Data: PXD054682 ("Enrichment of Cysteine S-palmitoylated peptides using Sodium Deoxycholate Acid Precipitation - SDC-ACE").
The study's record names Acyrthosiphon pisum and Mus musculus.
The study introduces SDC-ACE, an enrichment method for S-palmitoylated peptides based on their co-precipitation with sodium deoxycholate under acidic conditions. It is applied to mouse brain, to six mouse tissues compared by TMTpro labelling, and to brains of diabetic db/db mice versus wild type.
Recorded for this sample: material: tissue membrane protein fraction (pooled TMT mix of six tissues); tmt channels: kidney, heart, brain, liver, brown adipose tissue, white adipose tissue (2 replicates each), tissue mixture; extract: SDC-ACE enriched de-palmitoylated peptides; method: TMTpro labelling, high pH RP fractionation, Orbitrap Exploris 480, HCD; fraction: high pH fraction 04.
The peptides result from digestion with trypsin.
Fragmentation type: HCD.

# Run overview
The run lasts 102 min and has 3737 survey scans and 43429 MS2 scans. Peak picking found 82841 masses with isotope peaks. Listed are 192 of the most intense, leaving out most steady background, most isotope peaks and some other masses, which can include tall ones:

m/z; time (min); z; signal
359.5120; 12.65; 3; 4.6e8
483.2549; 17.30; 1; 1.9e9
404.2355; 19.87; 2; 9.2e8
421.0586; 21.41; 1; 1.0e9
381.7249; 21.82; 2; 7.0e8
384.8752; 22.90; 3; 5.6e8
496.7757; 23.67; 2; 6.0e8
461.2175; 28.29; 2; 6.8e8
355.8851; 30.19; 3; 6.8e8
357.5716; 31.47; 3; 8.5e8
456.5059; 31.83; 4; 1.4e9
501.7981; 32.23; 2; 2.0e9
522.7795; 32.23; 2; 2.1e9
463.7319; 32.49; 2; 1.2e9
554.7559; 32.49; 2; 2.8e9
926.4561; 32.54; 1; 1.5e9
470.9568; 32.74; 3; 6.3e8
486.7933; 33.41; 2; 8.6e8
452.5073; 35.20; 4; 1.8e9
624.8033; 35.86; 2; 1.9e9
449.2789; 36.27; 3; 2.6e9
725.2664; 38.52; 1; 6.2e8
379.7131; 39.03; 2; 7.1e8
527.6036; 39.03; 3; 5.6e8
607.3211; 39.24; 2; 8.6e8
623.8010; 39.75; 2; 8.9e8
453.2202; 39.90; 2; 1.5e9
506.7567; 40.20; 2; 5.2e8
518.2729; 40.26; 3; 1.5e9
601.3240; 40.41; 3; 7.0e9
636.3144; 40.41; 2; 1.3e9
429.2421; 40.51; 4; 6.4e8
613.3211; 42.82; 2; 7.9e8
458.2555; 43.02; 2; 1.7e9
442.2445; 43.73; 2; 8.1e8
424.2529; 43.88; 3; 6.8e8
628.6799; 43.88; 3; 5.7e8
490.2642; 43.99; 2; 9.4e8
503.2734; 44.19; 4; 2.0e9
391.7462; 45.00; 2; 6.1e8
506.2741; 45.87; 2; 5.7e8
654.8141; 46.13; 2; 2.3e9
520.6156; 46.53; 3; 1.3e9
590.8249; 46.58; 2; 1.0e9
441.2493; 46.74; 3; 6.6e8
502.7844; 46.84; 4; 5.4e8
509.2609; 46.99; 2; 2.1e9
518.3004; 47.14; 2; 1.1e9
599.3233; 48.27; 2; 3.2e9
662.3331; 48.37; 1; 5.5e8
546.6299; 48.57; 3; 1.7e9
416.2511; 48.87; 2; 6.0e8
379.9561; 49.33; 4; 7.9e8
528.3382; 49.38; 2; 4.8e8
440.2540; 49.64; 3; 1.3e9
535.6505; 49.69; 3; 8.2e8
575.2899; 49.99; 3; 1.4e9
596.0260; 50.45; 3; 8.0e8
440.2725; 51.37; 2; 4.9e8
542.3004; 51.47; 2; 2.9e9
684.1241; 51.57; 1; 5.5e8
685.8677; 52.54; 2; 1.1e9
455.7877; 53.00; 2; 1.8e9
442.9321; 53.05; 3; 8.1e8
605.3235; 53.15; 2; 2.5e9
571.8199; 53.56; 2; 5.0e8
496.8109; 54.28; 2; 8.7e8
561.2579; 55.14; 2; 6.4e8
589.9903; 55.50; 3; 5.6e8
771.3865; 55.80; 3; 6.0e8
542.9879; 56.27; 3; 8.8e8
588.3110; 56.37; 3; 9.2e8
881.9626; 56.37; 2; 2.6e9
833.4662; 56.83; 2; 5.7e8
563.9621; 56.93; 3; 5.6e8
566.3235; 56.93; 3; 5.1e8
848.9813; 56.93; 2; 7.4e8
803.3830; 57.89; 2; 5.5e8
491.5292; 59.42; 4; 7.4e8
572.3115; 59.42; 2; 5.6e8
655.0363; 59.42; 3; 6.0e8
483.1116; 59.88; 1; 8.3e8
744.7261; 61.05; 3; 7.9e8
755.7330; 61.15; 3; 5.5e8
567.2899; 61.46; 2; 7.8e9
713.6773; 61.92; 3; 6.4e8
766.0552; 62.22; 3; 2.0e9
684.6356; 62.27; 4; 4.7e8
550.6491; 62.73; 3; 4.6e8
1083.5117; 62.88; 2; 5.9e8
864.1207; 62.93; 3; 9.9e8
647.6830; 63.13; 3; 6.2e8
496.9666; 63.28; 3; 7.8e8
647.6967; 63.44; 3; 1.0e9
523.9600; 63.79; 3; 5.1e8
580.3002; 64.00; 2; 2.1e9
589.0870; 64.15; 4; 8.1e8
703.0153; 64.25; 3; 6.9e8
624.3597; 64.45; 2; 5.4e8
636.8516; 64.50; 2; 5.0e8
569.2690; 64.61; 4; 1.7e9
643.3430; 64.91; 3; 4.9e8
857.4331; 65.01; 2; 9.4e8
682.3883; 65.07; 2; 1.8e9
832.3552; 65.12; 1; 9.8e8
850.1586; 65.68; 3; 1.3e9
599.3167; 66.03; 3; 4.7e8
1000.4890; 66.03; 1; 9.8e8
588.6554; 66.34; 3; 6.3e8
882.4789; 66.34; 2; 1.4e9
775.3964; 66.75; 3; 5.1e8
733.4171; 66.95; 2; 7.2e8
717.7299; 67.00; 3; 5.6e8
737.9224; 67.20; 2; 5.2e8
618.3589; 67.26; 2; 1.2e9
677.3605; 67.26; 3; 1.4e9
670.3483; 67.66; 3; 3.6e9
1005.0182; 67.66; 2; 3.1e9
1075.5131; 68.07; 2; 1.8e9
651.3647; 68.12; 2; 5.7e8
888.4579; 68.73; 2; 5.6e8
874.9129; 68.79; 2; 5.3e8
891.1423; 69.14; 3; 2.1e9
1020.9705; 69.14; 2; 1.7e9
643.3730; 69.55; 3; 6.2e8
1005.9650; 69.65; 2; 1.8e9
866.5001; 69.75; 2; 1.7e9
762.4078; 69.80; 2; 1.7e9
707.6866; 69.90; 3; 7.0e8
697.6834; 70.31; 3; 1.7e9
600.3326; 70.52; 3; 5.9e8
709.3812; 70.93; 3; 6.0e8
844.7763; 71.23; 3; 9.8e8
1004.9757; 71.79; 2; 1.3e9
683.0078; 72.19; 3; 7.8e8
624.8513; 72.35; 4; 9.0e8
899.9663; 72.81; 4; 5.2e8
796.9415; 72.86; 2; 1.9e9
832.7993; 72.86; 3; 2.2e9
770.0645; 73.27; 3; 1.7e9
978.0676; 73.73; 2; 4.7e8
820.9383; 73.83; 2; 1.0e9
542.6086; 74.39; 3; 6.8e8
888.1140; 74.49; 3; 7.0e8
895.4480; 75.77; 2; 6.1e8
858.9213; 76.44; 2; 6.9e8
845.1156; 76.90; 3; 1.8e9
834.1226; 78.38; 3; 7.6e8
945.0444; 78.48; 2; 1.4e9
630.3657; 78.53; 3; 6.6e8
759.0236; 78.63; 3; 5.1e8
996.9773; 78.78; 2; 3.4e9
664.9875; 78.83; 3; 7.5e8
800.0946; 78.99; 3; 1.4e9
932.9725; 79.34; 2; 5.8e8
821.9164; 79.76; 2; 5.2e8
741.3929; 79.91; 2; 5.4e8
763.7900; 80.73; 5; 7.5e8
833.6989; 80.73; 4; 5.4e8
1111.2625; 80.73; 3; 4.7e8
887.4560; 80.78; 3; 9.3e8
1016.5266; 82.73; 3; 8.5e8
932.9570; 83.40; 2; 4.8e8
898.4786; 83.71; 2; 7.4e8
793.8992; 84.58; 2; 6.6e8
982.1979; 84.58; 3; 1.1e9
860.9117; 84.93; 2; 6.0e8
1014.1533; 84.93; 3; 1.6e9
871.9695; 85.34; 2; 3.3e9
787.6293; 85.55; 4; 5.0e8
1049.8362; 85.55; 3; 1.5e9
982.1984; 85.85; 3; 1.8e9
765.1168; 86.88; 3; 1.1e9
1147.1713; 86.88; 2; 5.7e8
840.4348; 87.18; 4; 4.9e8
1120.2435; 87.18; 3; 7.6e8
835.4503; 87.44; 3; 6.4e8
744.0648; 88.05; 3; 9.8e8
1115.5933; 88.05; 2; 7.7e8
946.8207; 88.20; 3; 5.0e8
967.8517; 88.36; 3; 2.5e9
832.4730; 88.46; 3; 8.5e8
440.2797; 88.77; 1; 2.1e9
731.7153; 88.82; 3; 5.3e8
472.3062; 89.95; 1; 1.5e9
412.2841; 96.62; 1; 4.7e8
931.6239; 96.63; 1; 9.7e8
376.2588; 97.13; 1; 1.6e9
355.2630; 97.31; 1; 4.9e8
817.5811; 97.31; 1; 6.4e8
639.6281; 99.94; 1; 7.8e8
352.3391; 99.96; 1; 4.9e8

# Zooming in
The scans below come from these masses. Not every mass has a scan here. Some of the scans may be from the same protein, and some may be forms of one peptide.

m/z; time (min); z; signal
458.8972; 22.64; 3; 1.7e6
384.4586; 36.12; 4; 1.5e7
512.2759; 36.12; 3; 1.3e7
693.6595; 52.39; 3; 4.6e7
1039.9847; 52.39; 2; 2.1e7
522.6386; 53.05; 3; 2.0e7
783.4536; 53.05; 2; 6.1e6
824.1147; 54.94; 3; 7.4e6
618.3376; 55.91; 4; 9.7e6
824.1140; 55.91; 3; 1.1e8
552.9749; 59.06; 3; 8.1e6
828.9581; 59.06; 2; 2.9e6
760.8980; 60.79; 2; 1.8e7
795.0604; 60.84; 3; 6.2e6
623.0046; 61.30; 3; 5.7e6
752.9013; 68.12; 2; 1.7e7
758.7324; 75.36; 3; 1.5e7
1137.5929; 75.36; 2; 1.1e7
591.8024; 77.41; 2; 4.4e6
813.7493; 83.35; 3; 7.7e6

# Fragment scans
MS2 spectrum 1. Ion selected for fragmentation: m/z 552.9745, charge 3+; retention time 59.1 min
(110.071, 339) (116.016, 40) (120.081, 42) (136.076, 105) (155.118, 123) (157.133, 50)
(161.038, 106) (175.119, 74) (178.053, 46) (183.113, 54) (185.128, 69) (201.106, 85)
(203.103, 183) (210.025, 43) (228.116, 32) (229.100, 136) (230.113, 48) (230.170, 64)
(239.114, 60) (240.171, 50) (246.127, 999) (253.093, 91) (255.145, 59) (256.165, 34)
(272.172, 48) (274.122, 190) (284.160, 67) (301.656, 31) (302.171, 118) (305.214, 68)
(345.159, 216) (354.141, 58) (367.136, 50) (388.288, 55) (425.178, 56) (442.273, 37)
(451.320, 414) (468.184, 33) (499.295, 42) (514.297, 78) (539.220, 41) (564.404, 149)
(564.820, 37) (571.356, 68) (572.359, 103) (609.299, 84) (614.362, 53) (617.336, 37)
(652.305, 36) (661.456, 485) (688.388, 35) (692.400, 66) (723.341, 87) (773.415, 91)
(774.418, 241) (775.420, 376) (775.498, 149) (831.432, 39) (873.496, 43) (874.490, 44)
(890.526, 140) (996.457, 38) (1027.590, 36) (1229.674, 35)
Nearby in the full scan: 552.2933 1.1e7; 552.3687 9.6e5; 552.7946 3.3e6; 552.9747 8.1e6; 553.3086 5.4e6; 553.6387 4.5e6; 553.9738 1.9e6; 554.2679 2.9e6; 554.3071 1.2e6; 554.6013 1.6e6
Identified fragments: 110.071 immonium H, 157.133 LA-CO internal, 185.128 LA internal, 239.114 TH internal, 246.127 a(2), 253.093 HD internal, 256.165 ALA internal, 274.122 b(2), 305.214 cleaved tag, 345.159 b(3), 354.141 THD internal, 367.136 HDN internal, 425.178 ATHD internal, 451.320 y(1), 468.184 THDN internal, 514.297 y(6)++, 564.404 y(2), 564.820 y(7)++, 661.456 y(3), 692.400 y(10)++, 775.498 y(4), 873.496 y(5)-NH3, 890.526 y(5), 996.457 b(9), 1027.590 y(6)
ID: C[Carbamidomethyl]LALATHDNPLK[TMTpro]
Match confidence: firm

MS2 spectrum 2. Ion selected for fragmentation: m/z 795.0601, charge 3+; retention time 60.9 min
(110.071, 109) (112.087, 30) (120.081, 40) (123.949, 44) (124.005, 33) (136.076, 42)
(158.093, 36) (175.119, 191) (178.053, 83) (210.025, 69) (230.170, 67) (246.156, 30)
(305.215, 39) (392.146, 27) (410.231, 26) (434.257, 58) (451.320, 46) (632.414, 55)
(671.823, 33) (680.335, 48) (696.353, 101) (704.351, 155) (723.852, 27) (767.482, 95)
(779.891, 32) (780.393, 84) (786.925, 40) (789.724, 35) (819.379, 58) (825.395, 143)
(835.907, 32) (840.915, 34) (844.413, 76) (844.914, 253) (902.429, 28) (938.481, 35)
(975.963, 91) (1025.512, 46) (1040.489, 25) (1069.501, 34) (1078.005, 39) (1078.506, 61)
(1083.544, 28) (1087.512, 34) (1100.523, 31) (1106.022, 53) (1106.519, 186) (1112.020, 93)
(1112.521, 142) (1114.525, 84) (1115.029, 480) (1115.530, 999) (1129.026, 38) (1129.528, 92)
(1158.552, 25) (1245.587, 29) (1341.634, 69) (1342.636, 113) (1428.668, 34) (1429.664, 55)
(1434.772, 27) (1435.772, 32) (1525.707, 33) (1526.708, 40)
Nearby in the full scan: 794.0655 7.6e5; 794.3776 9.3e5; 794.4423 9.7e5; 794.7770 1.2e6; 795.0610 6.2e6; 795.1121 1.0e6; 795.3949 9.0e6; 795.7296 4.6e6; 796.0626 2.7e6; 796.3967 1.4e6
Identified fragments: 112.087 immonium R-NH3, 120.081 immonium F, 158.093 y(1)-NH3, 175.119 y(1), 246.156 y(2), 305.215 cleaved tag, 392.146 FDE internal, 434.257 b(1), 696.353 b(3), 704.351 y(6), 779.891 y(14)++, 819.379 y(7), 825.395 b(4), 835.907 y(15)-NH3++, 844.413 y(15)++, 938.481 b(5), 1025.512 b(6), 1069.501 b(16)++, 1341.634 y(12)-NH3, 1428.668 y(13)-NH3, 1429.664 y(13)-NH3 M+1
ID: [TMTpro]-EFDELSPSAQRDAC[Carbamidomethyl]LNAR
Match confidence: firm

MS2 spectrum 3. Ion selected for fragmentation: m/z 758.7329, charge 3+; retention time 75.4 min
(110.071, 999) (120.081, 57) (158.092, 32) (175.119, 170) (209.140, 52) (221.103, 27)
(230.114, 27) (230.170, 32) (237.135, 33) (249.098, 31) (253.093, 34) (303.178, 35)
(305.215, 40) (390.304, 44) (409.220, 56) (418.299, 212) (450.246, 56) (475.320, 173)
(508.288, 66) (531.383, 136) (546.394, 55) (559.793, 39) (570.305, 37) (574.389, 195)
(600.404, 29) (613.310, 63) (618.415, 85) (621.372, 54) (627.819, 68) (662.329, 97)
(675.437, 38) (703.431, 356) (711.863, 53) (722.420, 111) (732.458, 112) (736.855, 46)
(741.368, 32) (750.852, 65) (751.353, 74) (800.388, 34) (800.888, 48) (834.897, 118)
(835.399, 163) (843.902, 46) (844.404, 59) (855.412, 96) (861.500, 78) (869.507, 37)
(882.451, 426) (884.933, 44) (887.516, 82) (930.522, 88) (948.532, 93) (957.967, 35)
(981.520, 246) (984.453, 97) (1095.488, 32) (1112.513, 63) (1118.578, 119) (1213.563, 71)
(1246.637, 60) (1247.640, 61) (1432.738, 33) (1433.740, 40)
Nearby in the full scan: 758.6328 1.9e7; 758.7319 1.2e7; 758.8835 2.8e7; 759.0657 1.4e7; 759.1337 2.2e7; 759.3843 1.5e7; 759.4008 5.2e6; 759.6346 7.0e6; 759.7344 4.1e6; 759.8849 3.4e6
Identified fragments: 120.081 immonium F, 158.092 y(1)-NH3, 175.119 y(1), 303.178 y(2), 305.215 cleaved tag, 390.304 a(1), 418.299 b(1), 450.246 y(3), 531.383 b(2), 600.404 b(3)-H2O, 613.310 y(4), 618.415 b(3), 732.458 b(4), 741.368 y(5), 855.412 y(6), 861.500 b(5), 930.522 b(6)-H2O, 948.532 b(6), 984.453 y(7), 1095.488 y(8)-NH3, 1112.513 y(8), 1213.563 y(9)
ID: [TMTpro]-ILSNESLTQENQYFQR
Match confidence: good

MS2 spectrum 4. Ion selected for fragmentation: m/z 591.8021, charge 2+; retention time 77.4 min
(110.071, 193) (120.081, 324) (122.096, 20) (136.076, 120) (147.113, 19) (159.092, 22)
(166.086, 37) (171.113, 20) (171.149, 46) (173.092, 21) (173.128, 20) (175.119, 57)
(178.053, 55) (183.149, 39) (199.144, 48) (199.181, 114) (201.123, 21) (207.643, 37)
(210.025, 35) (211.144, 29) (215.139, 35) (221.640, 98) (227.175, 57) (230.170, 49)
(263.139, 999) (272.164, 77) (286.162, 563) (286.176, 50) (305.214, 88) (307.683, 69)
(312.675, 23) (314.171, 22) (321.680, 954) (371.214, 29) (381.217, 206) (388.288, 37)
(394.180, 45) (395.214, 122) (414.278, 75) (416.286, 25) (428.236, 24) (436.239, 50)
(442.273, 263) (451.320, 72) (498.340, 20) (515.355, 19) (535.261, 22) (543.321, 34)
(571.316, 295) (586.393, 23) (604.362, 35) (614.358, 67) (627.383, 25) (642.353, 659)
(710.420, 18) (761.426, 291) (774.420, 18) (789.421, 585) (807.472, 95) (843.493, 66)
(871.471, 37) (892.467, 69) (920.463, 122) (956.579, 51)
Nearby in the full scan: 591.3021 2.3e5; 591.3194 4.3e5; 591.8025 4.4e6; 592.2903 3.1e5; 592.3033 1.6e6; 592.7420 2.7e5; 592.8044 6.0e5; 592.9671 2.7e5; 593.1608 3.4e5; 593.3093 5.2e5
Identified fragments: 110.071 immonium H, 120.081 immonium F, 166.086 y(1), 263.139 y(2), 305.214 cleaved tag, 394.180 y(3), 395.214 b(4)++, 414.278 a(1), 442.273 b(1), 543.321 a(2), 571.316 b(2), 614.358 a(3), 642.353 b(3), 761.426 a(4), 789.421 b(4), 892.467 a(5), 920.463 b(5)
ID: [TMTpro]-HEAFMPF
Match confidence: firm

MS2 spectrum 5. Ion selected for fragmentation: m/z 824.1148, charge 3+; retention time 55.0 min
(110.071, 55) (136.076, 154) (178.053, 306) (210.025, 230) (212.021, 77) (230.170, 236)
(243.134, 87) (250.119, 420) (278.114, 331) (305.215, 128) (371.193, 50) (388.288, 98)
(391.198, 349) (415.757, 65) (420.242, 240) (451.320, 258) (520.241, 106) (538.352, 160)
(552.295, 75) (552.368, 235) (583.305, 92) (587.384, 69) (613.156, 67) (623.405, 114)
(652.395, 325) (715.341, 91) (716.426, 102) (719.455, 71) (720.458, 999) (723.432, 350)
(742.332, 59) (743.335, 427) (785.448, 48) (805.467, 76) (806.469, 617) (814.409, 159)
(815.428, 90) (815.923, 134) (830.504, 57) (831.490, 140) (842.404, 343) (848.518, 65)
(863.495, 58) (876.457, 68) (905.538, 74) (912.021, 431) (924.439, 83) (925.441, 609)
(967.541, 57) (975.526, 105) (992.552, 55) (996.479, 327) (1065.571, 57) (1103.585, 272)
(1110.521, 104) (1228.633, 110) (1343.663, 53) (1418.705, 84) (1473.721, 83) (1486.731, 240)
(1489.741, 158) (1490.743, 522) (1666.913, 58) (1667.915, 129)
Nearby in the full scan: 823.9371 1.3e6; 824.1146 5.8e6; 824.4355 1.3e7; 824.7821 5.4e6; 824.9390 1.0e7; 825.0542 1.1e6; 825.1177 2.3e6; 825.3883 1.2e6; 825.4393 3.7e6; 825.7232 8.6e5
Identified fragments: 136.076 immonium Y, 250.119 a(2), 278.114 b(2), 305.215 cleaved tag, 371.193 LEQ internal, 391.198 b(3), 415.757 y(5)-H2O++, 451.320 y(1), 520.241 b(4), 552.368 y(2), 587.384 PGK[TMTpro] internal, 623.405 y(3), 716.426 PGK[TMTpro]E internal, 720.458 y(4), 830.504 y(5)-H2O, 831.490 y(5)-NH3, 848.518 y(5), 863.495 y(10)++, 876.457 PGK[TMTpro]EC[Carbamidomethyl] internal, 912.021 y(11)++, 967.541 y(12)-NH3++, 975.526 PGK[TMTpro]EC[Carbamidomethyl]V internal
ID: NYLEQPGK[TMTpro]EC[Carbamidomethyl]VQPATK[TMTpro]
Match confidence: firm

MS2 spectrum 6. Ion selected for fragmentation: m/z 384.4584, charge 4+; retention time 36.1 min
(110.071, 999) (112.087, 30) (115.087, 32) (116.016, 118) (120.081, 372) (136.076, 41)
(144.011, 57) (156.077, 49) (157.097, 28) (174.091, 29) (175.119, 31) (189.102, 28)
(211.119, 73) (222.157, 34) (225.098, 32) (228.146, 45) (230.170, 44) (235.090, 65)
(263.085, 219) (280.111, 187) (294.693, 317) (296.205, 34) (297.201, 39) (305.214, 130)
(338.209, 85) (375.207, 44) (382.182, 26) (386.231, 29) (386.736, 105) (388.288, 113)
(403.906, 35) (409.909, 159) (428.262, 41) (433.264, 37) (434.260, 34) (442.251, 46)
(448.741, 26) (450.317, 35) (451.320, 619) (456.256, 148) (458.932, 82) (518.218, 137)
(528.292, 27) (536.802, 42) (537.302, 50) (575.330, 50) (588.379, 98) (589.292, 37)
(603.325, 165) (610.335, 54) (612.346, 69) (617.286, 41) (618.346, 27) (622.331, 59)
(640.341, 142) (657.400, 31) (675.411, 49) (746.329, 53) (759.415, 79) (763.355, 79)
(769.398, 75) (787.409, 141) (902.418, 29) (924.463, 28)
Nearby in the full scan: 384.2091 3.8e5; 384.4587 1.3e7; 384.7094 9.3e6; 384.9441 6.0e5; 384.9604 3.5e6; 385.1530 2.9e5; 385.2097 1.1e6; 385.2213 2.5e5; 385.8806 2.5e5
Identified fragments: 110.071 immonium H, 112.087 immonium R-NH3, 120.081 immonium F, 225.098 SH internal, 228.146 AR internal, 280.111 a(2), 294.693 y(2)++, 305.214 cleaved tag, 338.209 y(3)++, 382.182 b(6)++, 386.231 y(7)+++, 386.736 y(4)++, 409.909 y(8)+++, 442.251 y(5)-H2O++, 451.320 y(1), 456.256 ARVE internal, 458.932 y(9)+++, 518.218 b(4)-NH3, 588.379 y(2), 617.286 b(5)-NH3, 657.400 y(3)-H2O, 675.411 y(3), 746.329 b(6)-NH3, 763.355 b(6)
ID: C[Carbamidomethyl]FARVEPSHK[TMTpro]
Match confidence: firm

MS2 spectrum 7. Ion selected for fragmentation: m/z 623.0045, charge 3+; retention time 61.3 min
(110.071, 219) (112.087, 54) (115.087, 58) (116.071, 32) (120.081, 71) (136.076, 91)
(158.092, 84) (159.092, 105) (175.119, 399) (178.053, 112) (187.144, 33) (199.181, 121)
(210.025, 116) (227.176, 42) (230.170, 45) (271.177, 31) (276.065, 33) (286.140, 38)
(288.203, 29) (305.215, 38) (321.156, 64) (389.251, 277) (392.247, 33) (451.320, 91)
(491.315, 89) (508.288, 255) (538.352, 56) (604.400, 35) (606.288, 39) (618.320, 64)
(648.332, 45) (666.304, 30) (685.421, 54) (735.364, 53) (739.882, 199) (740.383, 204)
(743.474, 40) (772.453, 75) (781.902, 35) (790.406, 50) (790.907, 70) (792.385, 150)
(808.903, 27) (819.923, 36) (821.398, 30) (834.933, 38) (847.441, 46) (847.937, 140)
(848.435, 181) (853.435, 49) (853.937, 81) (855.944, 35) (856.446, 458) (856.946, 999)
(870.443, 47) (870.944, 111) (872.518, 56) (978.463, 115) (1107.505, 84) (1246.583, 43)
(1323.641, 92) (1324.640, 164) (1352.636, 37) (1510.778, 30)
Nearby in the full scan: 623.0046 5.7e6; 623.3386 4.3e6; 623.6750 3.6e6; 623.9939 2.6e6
Identified fragments: 112.087 immonium R-NH3, 158.092 y(1)-NH3, 159.092 immonium W, 175.119 y(1), 271.177 y(2)-NH3, 288.203 y(2), 305.215 cleaved tag, 389.251 y(3), 392.247 b(1), 491.315 b(2), 604.400 b(3), 648.332 y(6), 735.364 y(7), 739.882 b(11)++, 740.383 b(11)++ M+1, 743.474 b(4)-NH3, 790.406 b(12)++, 790.907 b(12)++ M+1, 792.385 y(8), 872.518 b(5)-NH3, 978.463 y(9), 1107.505 y(10), 1246.583 y(11)-NH3
ID: [TMTpro]-SVIREWGSGSDTLR
Match confidence: firm

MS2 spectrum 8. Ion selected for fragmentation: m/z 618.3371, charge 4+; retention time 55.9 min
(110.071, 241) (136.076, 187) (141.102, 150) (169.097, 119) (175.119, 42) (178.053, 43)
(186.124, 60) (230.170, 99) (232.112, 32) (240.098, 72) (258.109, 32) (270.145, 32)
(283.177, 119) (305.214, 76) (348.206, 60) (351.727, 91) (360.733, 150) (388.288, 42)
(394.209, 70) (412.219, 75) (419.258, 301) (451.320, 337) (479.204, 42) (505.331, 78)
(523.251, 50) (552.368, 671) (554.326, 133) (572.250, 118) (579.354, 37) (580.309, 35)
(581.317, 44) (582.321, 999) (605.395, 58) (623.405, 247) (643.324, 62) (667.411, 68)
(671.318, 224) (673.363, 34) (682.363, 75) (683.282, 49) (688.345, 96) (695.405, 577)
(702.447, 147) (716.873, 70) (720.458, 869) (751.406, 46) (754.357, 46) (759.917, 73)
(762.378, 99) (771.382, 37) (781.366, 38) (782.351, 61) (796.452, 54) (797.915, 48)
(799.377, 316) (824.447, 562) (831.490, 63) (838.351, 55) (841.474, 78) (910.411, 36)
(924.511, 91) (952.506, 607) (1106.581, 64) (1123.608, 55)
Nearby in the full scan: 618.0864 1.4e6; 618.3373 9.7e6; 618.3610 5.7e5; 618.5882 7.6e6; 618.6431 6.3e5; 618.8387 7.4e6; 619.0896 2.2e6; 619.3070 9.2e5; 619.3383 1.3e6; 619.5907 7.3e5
The same neutral mass as scan 5, in a different charge state. The peaks in common include scan 5's y(1), y(2), y(3) and y(4).
Identified fragments: 136.076 immonium Y, 270.145 PAT internal, 305.214 cleaved tag, 351.727 y(4)-H2O++, 360.733 y(4)++, 451.320 y(1), 552.368 y(2), 605.395 y(3)-H2O, 623.405 y(3), 673.363 b(9)-H2O++, 682.363 b(9)++, 702.447 y(4)-H2O, 720.458 y(4), 762.378 b(10)++, 831.490 y(5)-NH3
ID: NYLEQPGK[TMTpro]EC[Carbamidomethyl]VQPATK[TMTpro]
Match confidence: good

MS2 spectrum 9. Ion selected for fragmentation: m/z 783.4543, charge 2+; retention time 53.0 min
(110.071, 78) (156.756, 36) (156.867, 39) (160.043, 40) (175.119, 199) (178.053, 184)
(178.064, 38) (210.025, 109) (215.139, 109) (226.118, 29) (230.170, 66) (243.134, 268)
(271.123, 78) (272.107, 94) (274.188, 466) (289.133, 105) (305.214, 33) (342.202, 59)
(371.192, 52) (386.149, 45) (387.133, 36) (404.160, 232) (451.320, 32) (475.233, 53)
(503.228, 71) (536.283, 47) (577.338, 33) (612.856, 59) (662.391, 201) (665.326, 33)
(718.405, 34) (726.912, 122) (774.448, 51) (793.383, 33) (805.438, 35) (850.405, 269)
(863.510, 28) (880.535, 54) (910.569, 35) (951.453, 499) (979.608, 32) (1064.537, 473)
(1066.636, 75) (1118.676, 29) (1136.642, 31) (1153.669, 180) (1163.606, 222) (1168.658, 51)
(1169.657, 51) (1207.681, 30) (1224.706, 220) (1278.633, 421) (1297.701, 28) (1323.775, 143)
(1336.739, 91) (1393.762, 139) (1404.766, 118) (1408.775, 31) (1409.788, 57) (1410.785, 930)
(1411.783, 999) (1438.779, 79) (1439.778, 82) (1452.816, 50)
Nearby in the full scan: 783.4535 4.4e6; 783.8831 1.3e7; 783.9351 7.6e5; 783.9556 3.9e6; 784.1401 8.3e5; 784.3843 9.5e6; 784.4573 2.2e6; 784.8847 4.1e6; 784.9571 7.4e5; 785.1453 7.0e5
Identified fragments: 175.119 y(1), 215.139 a(2), 243.134 b(2), 305.214 cleaved tag, 342.202 b(3), 577.338 y(7)++, 612.856 y(8)++, 662.391 y(9)++, 718.405 y(10)-NH3++, 726.912 y(10)++, 774.448 prec-H2O++, 863.510 y(4)-NH3, 880.535 y(4), 979.608 y(5), 1066.636 y(6), 1118.676 b(8), 1136.642 y(7)-NH3, 1153.669 y(7), 1207.681 y(8)-NH3, 1224.706 y(8), 1323.775 y(9), 1452.816 y(10)
ID: IEVASSVK[TMTpro]LC[Carbamidomethyl]R
Match confidence: firm

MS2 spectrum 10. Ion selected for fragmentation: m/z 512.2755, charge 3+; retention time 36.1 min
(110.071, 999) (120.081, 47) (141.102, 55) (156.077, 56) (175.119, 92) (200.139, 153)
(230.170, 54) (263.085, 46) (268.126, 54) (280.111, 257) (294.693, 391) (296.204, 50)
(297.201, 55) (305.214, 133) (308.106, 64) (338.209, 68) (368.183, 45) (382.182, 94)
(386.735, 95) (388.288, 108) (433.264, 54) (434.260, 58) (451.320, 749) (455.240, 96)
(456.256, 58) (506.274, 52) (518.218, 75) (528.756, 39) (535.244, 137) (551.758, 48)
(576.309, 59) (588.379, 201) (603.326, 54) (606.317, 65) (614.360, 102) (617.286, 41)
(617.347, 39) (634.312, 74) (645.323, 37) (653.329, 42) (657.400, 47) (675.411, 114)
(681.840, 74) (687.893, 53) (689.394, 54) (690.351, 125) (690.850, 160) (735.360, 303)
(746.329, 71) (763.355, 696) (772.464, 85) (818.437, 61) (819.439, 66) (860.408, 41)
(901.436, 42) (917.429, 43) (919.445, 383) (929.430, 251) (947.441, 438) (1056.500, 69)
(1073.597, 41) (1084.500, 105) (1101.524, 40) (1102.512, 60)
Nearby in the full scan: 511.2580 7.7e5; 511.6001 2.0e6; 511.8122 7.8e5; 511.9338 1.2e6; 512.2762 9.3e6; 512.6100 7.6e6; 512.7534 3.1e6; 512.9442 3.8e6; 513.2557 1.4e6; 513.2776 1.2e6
The same neutral mass as scan 6, in a different charge state and at about the same time. The peaks in common include scan 6's b(6), b(6)++, y(1), y(2), y(2)++, y(3), y(3)++ and y(4)++.
Identified fragments: 110.071 immonium H, 120.081 immonium F, 268.126 b(4)++, 280.111 a(2), 294.693 y(2)++, 305.214 cleaved tag, 308.106 b(2), 338.209 y(3)++, 382.182 b(6)++, 386.735 y(4)++, 451.320 y(1), 456.256 ARVE internal, 506.274 prec-H2O+++, 518.218 b(4)-NH3, 535.244 b(4), 588.379 y(2), 606.317 a(5), 614.360 y(8)++, 617.286 b(5)-NH3, 634.312 b(5), 657.400 y(3)-H2O, 675.411 y(3), 687.893 y(9)++, 735.360 a(6), 746.329 b(6)-NH3, 763.355 b(6), 772.464 y(4), 860.408 b(7), 919.445 a(8), 929.430 b(8)-H2O, 947.441 b(8), 1056.500 a(9), 1084.500 b(9)
ID: C[Carbamidomethyl]FARVEPSHK[TMTpro]
Match confidence: firm

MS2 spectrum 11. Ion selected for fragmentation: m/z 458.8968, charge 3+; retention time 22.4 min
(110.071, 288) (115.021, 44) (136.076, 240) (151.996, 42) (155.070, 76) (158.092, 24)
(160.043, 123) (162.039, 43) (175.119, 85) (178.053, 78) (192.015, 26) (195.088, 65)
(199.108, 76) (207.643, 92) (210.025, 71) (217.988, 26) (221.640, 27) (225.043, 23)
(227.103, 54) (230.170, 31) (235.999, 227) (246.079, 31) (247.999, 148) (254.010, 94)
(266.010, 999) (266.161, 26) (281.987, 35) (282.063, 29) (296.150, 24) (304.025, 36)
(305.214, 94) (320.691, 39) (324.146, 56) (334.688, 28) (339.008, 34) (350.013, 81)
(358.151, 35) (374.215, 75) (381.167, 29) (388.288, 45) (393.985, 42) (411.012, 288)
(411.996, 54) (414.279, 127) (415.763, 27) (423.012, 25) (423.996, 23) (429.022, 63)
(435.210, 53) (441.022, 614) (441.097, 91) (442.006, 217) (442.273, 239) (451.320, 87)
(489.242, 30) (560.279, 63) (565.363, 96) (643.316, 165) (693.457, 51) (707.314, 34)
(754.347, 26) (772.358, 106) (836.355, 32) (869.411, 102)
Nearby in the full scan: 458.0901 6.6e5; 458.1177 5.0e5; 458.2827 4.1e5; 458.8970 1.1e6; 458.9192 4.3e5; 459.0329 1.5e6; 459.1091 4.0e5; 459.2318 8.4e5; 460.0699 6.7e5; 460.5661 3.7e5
Identified fragments: 110.071 immonium H, 158.092 y(1)-NH3, 175.119 y(1), 221.640 b(1)++, 305.214 cleaved tag, 334.688 b(3)++, 374.215 y(3), 414.279 a(1), 442.273 b(1), 489.242 y(4), 560.279 y(5), 643.316 y(6)-CH4SO, 707.314 y(6), 772.358 y(7)-CH4SO, 836.355 y(7), 869.411 y(8)-CH4SO
ID: [TMTpro]-HPEM[Oxidation]ADQAR
Match confidence: firm

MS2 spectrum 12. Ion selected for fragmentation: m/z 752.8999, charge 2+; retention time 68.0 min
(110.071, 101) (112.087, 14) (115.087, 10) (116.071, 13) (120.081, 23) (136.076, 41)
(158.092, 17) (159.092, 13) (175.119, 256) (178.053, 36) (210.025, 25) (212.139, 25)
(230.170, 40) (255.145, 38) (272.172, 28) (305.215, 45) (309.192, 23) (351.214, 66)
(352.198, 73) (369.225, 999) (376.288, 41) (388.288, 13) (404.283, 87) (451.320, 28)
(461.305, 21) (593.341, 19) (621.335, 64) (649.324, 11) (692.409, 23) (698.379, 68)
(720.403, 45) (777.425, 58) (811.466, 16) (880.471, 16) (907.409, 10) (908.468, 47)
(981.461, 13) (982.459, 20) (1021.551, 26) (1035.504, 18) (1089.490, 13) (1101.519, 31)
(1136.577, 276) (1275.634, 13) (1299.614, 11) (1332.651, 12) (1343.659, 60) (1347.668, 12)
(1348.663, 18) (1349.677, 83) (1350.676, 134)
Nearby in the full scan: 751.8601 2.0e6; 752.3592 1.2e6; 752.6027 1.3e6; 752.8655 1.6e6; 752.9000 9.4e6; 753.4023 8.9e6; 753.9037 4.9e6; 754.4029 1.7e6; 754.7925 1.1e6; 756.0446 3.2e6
Identified fragments: 112.087 immonium R-NH3, 158.092 y(1)-NH3, 175.119 y(1), 255.145 y(2)-NH3, 272.172 y(2), 305.215 cleaved tag, 351.214 y(3)-H2O, 352.198 y(3)-NH3, 369.225 y(3), 376.288 a(1), 404.283 b(1), 461.305 b(2), 593.341 a(3), 621.335 b(3), 692.409 a(4), 720.403 b(4), 777.425 b(5), 880.471 a(6), 908.468 b(6), 1021.551 b(7), 1101.519 y(10), 1136.577 b(8)
ID: [TMTpro]-VGC[Carbamidomethyl]VGMLDPPR
Match confidence: firm

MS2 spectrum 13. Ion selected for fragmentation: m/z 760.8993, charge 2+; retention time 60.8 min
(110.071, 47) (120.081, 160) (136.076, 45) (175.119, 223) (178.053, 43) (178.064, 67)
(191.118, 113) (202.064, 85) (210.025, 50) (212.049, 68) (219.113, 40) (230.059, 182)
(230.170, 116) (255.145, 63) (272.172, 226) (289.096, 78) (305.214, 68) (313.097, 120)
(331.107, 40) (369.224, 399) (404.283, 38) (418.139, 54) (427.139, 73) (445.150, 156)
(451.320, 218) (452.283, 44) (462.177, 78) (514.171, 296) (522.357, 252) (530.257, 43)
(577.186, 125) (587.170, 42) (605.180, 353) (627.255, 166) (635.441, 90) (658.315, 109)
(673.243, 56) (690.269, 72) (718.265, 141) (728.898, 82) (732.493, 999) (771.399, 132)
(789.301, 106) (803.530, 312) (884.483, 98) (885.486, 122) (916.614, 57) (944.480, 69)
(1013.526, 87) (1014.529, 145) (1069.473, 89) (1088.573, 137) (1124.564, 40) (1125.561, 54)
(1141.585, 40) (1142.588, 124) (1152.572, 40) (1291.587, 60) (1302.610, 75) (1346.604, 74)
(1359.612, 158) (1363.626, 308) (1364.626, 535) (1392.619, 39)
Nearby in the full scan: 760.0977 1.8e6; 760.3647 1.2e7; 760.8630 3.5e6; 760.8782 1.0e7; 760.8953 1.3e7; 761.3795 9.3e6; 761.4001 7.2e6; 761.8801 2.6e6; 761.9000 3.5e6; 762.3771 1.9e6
Identified fragments: 175.119 y(1), 255.145 y(2)-NH3, 272.172 y(2), 305.214 cleaved tag, 369.224 y(3), 404.283 b(1), 728.898 prec-CH4SO++, 1088.573 b(8)-CH4SO, 1152.572 b(8)
ID: [TMTpro]-VGC[Carbamidomethyl]VGM[Oxidation]LDPPR
Match confidence: tentative

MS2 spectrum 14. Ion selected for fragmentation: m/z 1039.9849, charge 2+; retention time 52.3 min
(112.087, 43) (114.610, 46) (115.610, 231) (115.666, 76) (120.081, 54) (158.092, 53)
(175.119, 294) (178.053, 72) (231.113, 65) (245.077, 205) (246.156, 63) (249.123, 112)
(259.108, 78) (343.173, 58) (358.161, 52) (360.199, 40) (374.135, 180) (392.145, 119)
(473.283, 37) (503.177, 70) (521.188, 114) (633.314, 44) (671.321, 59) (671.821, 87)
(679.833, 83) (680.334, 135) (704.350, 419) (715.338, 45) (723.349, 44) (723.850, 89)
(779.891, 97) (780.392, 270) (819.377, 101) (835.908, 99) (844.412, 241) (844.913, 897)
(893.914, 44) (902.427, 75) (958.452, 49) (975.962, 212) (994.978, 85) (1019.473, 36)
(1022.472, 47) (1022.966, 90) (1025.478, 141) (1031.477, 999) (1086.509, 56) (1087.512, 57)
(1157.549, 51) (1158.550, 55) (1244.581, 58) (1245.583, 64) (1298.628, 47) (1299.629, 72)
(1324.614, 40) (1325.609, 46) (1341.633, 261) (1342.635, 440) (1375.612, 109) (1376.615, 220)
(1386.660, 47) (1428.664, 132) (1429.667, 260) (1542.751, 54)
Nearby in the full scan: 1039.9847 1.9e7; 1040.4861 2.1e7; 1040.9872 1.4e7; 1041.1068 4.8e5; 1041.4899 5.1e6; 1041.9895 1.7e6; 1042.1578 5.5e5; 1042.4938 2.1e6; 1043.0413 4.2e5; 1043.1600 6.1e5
Compared with scan 2, this peptide measures about 304.20 Da lighter. The peaks in common include scan 2's y(1), y(2), y(6), y(7), y(14)++ and y(15)++. Shifted by that mass: that scan's b(3) to 392.145, b(4) to 521.188.
Identified fragments: 112.087 immonium R-NH3, 120.081 immonium F, 158.092 y(1)-NH3, 175.119 y(1), 245.077 DE internal, 246.156 y(2), 249.123 a(2), 259.108 b(2)-H2O, 343.173 y(3)-NH3, 358.161 DEL internal, 360.199 y(3), 374.135 b(3)-H2O, 392.145 b(3), 473.283 y(4), 503.177 b(4)-H2O, 521.188 b(4), 633.314 y(5), 671.321 y(12)-NH3++, 671.821 y(12)-NH3++ M+1, 679.833 y(12)++, 680.334 y(12)++ M+1, 704.350 y(6), 723.349 y(13)++, 779.891 y(14)++, 819.377 y(7), 844.412 y(15)++, 958.452 y(8)-NH3, 1031.477 prec-NH3++, 1086.509 y(9)-NH3, 1087.512 y(9)-NH3 M+1, 1157.549 y(10)-NH3, 1158.550 y(10)-NH3 M+1, 1244.581 y(11)-NH3, 1245.583 y(11)-NH3 M+1, 1341.633 y(12)-NH3, 1375.612 b(12)
ID: EFDELSPSAQRDAC[Carbamidomethyl]LNAR
Match confidence: firm

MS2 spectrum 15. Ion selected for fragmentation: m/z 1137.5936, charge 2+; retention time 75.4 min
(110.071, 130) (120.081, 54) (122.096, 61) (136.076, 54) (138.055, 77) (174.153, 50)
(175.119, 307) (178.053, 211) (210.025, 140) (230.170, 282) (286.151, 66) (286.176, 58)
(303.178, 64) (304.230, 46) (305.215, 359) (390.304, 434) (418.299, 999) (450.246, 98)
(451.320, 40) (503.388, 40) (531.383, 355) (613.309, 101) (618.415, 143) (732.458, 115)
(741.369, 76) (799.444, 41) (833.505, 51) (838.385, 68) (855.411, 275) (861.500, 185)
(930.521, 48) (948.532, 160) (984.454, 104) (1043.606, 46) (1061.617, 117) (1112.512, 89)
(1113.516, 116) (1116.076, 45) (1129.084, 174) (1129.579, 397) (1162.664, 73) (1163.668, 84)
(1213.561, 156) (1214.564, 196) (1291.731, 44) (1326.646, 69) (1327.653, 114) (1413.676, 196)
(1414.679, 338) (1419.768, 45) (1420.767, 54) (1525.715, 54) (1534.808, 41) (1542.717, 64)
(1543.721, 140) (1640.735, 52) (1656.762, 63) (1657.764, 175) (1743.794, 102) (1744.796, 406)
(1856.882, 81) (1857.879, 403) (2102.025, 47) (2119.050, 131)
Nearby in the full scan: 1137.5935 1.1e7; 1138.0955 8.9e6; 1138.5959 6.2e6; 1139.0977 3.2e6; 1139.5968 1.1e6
Same neutral mass as scan 3, in a different charge state and at about the same time. The peaks in common include that scan's y(2), y(3), y(4), y(5), y(6), y(7), y(8) and y(9).
Identified fragments: 120.081 immonium F, 136.076 immonium Y, 175.119 y(1), 286.151 y(2)-NH3, 303.178 y(2), 305.215 cleaved tag, 390.304 a(1), 418.299 b(1), 450.246 y(3), 503.388 a(2), 531.383 b(2), 613.309 y(4), 618.415 b(3), 732.458 b(4), 741.369 y(5), 833.505 a(5), 838.385 y(6)-NH3, 855.411 y(6), 861.500 b(5), 930.521 b(6)-H2O, 948.532 b(6), 984.454 y(7), 1043.606 b(7)-H2O, 1061.617 b(7), 1112.512 y(8), 1113.516 y(8) M+1, 1129.084 prec-NH3++, 1129.579 prec-NH3++ M+1, 1162.664 b(8), 1163.668 b(8) M+1, 1213.561 y(9), 1214.564 y(9) M+1, 1326.646 y(10), 1413.676 y(11), 1419.768 b(10), 1420.767 b(10) M+1, 1542.717 y(12), 1656.762 y(13), 1743.794 y(14), 1856.882 y(15)
ID: [TMTpro]-ILSNESLTQENQYFQR
Match confidence: firm

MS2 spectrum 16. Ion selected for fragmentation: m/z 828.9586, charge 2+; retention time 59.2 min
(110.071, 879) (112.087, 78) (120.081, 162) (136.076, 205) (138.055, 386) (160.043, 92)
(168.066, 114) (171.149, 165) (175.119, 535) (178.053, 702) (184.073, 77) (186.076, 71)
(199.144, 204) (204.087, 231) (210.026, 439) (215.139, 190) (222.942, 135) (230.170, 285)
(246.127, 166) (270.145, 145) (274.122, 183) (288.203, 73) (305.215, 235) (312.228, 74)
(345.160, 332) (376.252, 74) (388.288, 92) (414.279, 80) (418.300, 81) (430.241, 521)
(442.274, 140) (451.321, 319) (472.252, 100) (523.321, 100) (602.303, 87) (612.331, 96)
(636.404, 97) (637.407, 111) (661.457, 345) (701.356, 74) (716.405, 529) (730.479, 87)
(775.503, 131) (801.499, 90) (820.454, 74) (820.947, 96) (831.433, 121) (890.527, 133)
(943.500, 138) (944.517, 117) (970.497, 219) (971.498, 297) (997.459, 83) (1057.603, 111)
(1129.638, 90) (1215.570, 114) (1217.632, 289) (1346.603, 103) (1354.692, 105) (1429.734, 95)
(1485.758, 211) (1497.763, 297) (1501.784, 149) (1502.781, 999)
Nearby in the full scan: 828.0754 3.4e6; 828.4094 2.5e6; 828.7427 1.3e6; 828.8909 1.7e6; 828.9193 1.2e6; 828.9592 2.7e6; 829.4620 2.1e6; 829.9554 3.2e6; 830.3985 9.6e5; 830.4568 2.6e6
The same neutral mass as scan 1, in a different charge state and at about the same time. Recurring here: scan 1's b(2), b(3), y(1), y(3), y(4) and y(5).
Identified fragments: 110.071 immonium H, 246.127 a(2), 274.122 b(2), 305.215 cleaved tag, 345.160 b(3), 451.321 y(1), 661.457 y(3), 775.503 y(4), 890.527 y(5)
ID: C[Carbamidomethyl]LALATHDNPLK[TMTpro]
Match confidence: fair

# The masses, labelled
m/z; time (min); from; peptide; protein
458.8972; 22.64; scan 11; [TMTpro]-HPEM[Oxidation]ADQAR; Cyp2d26 (or a close relative)
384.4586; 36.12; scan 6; C[Carbamidomethyl]FARVEPSHK[TMTpro]; Atp2a2 (or a close relative)
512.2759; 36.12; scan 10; C[Carbamidomethyl]FARVEPSHK[TMTpro]; Atp2a2 (or a close relative)
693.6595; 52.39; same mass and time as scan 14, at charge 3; EFDELSPSAQRDAC[Carbamidomethyl]LNAR; Atp2a2
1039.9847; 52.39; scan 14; EFDELSPSAQRDAC[Carbamidomethyl]LNAR; Atp2a2
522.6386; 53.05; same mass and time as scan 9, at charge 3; IEVASSVK[TMTpro]LC[Carbamidomethyl]R; Atp2a2
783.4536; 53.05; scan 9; IEVASSVK[TMTpro]LC[Carbamidomethyl]R; Atp2a2
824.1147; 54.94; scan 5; NYLEQPGK[TMTpro]EC[Carbamidomethyl]VQPATK[TMTpro]; Atp2a2
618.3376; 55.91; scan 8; NYLEQPGK[TMTpro]EC[Carbamidomethyl]VQPATK[TMTpro]; Atp2a2
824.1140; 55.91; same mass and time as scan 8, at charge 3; NYLEQPGK[TMTpro]EC[Carbamidomethyl]VQPATK[TMTpro]; Atp2a2
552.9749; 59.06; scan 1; C[Carbamidomethyl]LALATHDNPLK[TMTpro]; Atp2a2
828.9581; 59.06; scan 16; C[Carbamidomethyl]LALATHDNPLK[TMTpro] (uncertain); Atp2a2, if the peptide is right
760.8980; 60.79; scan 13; [TMTpro]-VGC[Carbamidomethyl]VGM[Oxidation]LDPPR (only a guess); Atp2a2 (or a close relative), if the peptide is right
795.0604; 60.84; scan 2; [TMTpro]-EFDELSPSAQRDAC[Carbamidomethyl]LNAR; Atp2a2
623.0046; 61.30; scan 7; [TMTpro]-SVIREWGSGSDTLR; Atp2a2
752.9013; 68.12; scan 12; [TMTpro]-VGC[Carbamidomethyl]VGMLDPPR; Atp2a2 (or a close relative)
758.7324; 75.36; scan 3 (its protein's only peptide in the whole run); [TMTpro]-ILSNESLTQENQYFQR; Padi2 (rests on one peptide)
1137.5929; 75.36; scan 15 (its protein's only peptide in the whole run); [TMTpro]-ILSNESLTQENQYFQR; Padi2 (rests on one peptide)
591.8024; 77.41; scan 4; [TMTpro]-HEAFMPF; Cyp2d26
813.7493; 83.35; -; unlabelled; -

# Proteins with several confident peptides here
- Scans 1, 2, 5, 6, 7, 8, 9, 10, 12 and 14: 7 peptides of Sarcoplasmic/endoplasmic reticulum calcium ATPase 2 (Atp2a2, O55143). These scans cover residues 546-571, 593-614, 656-683 and 989-1004 of its 1044 residues. 2 of the peptides could also come from a close relative. Scans 13 and 16 may belong here too.
- Scans 4 and 11: 2 peptides of Cytochrome P450 2D26 (Cyp2d26, Q8CIM7). These scans cover residues 347-355 and 433-439 of its 500 residues. 1 of the peptides could also come from a close relative.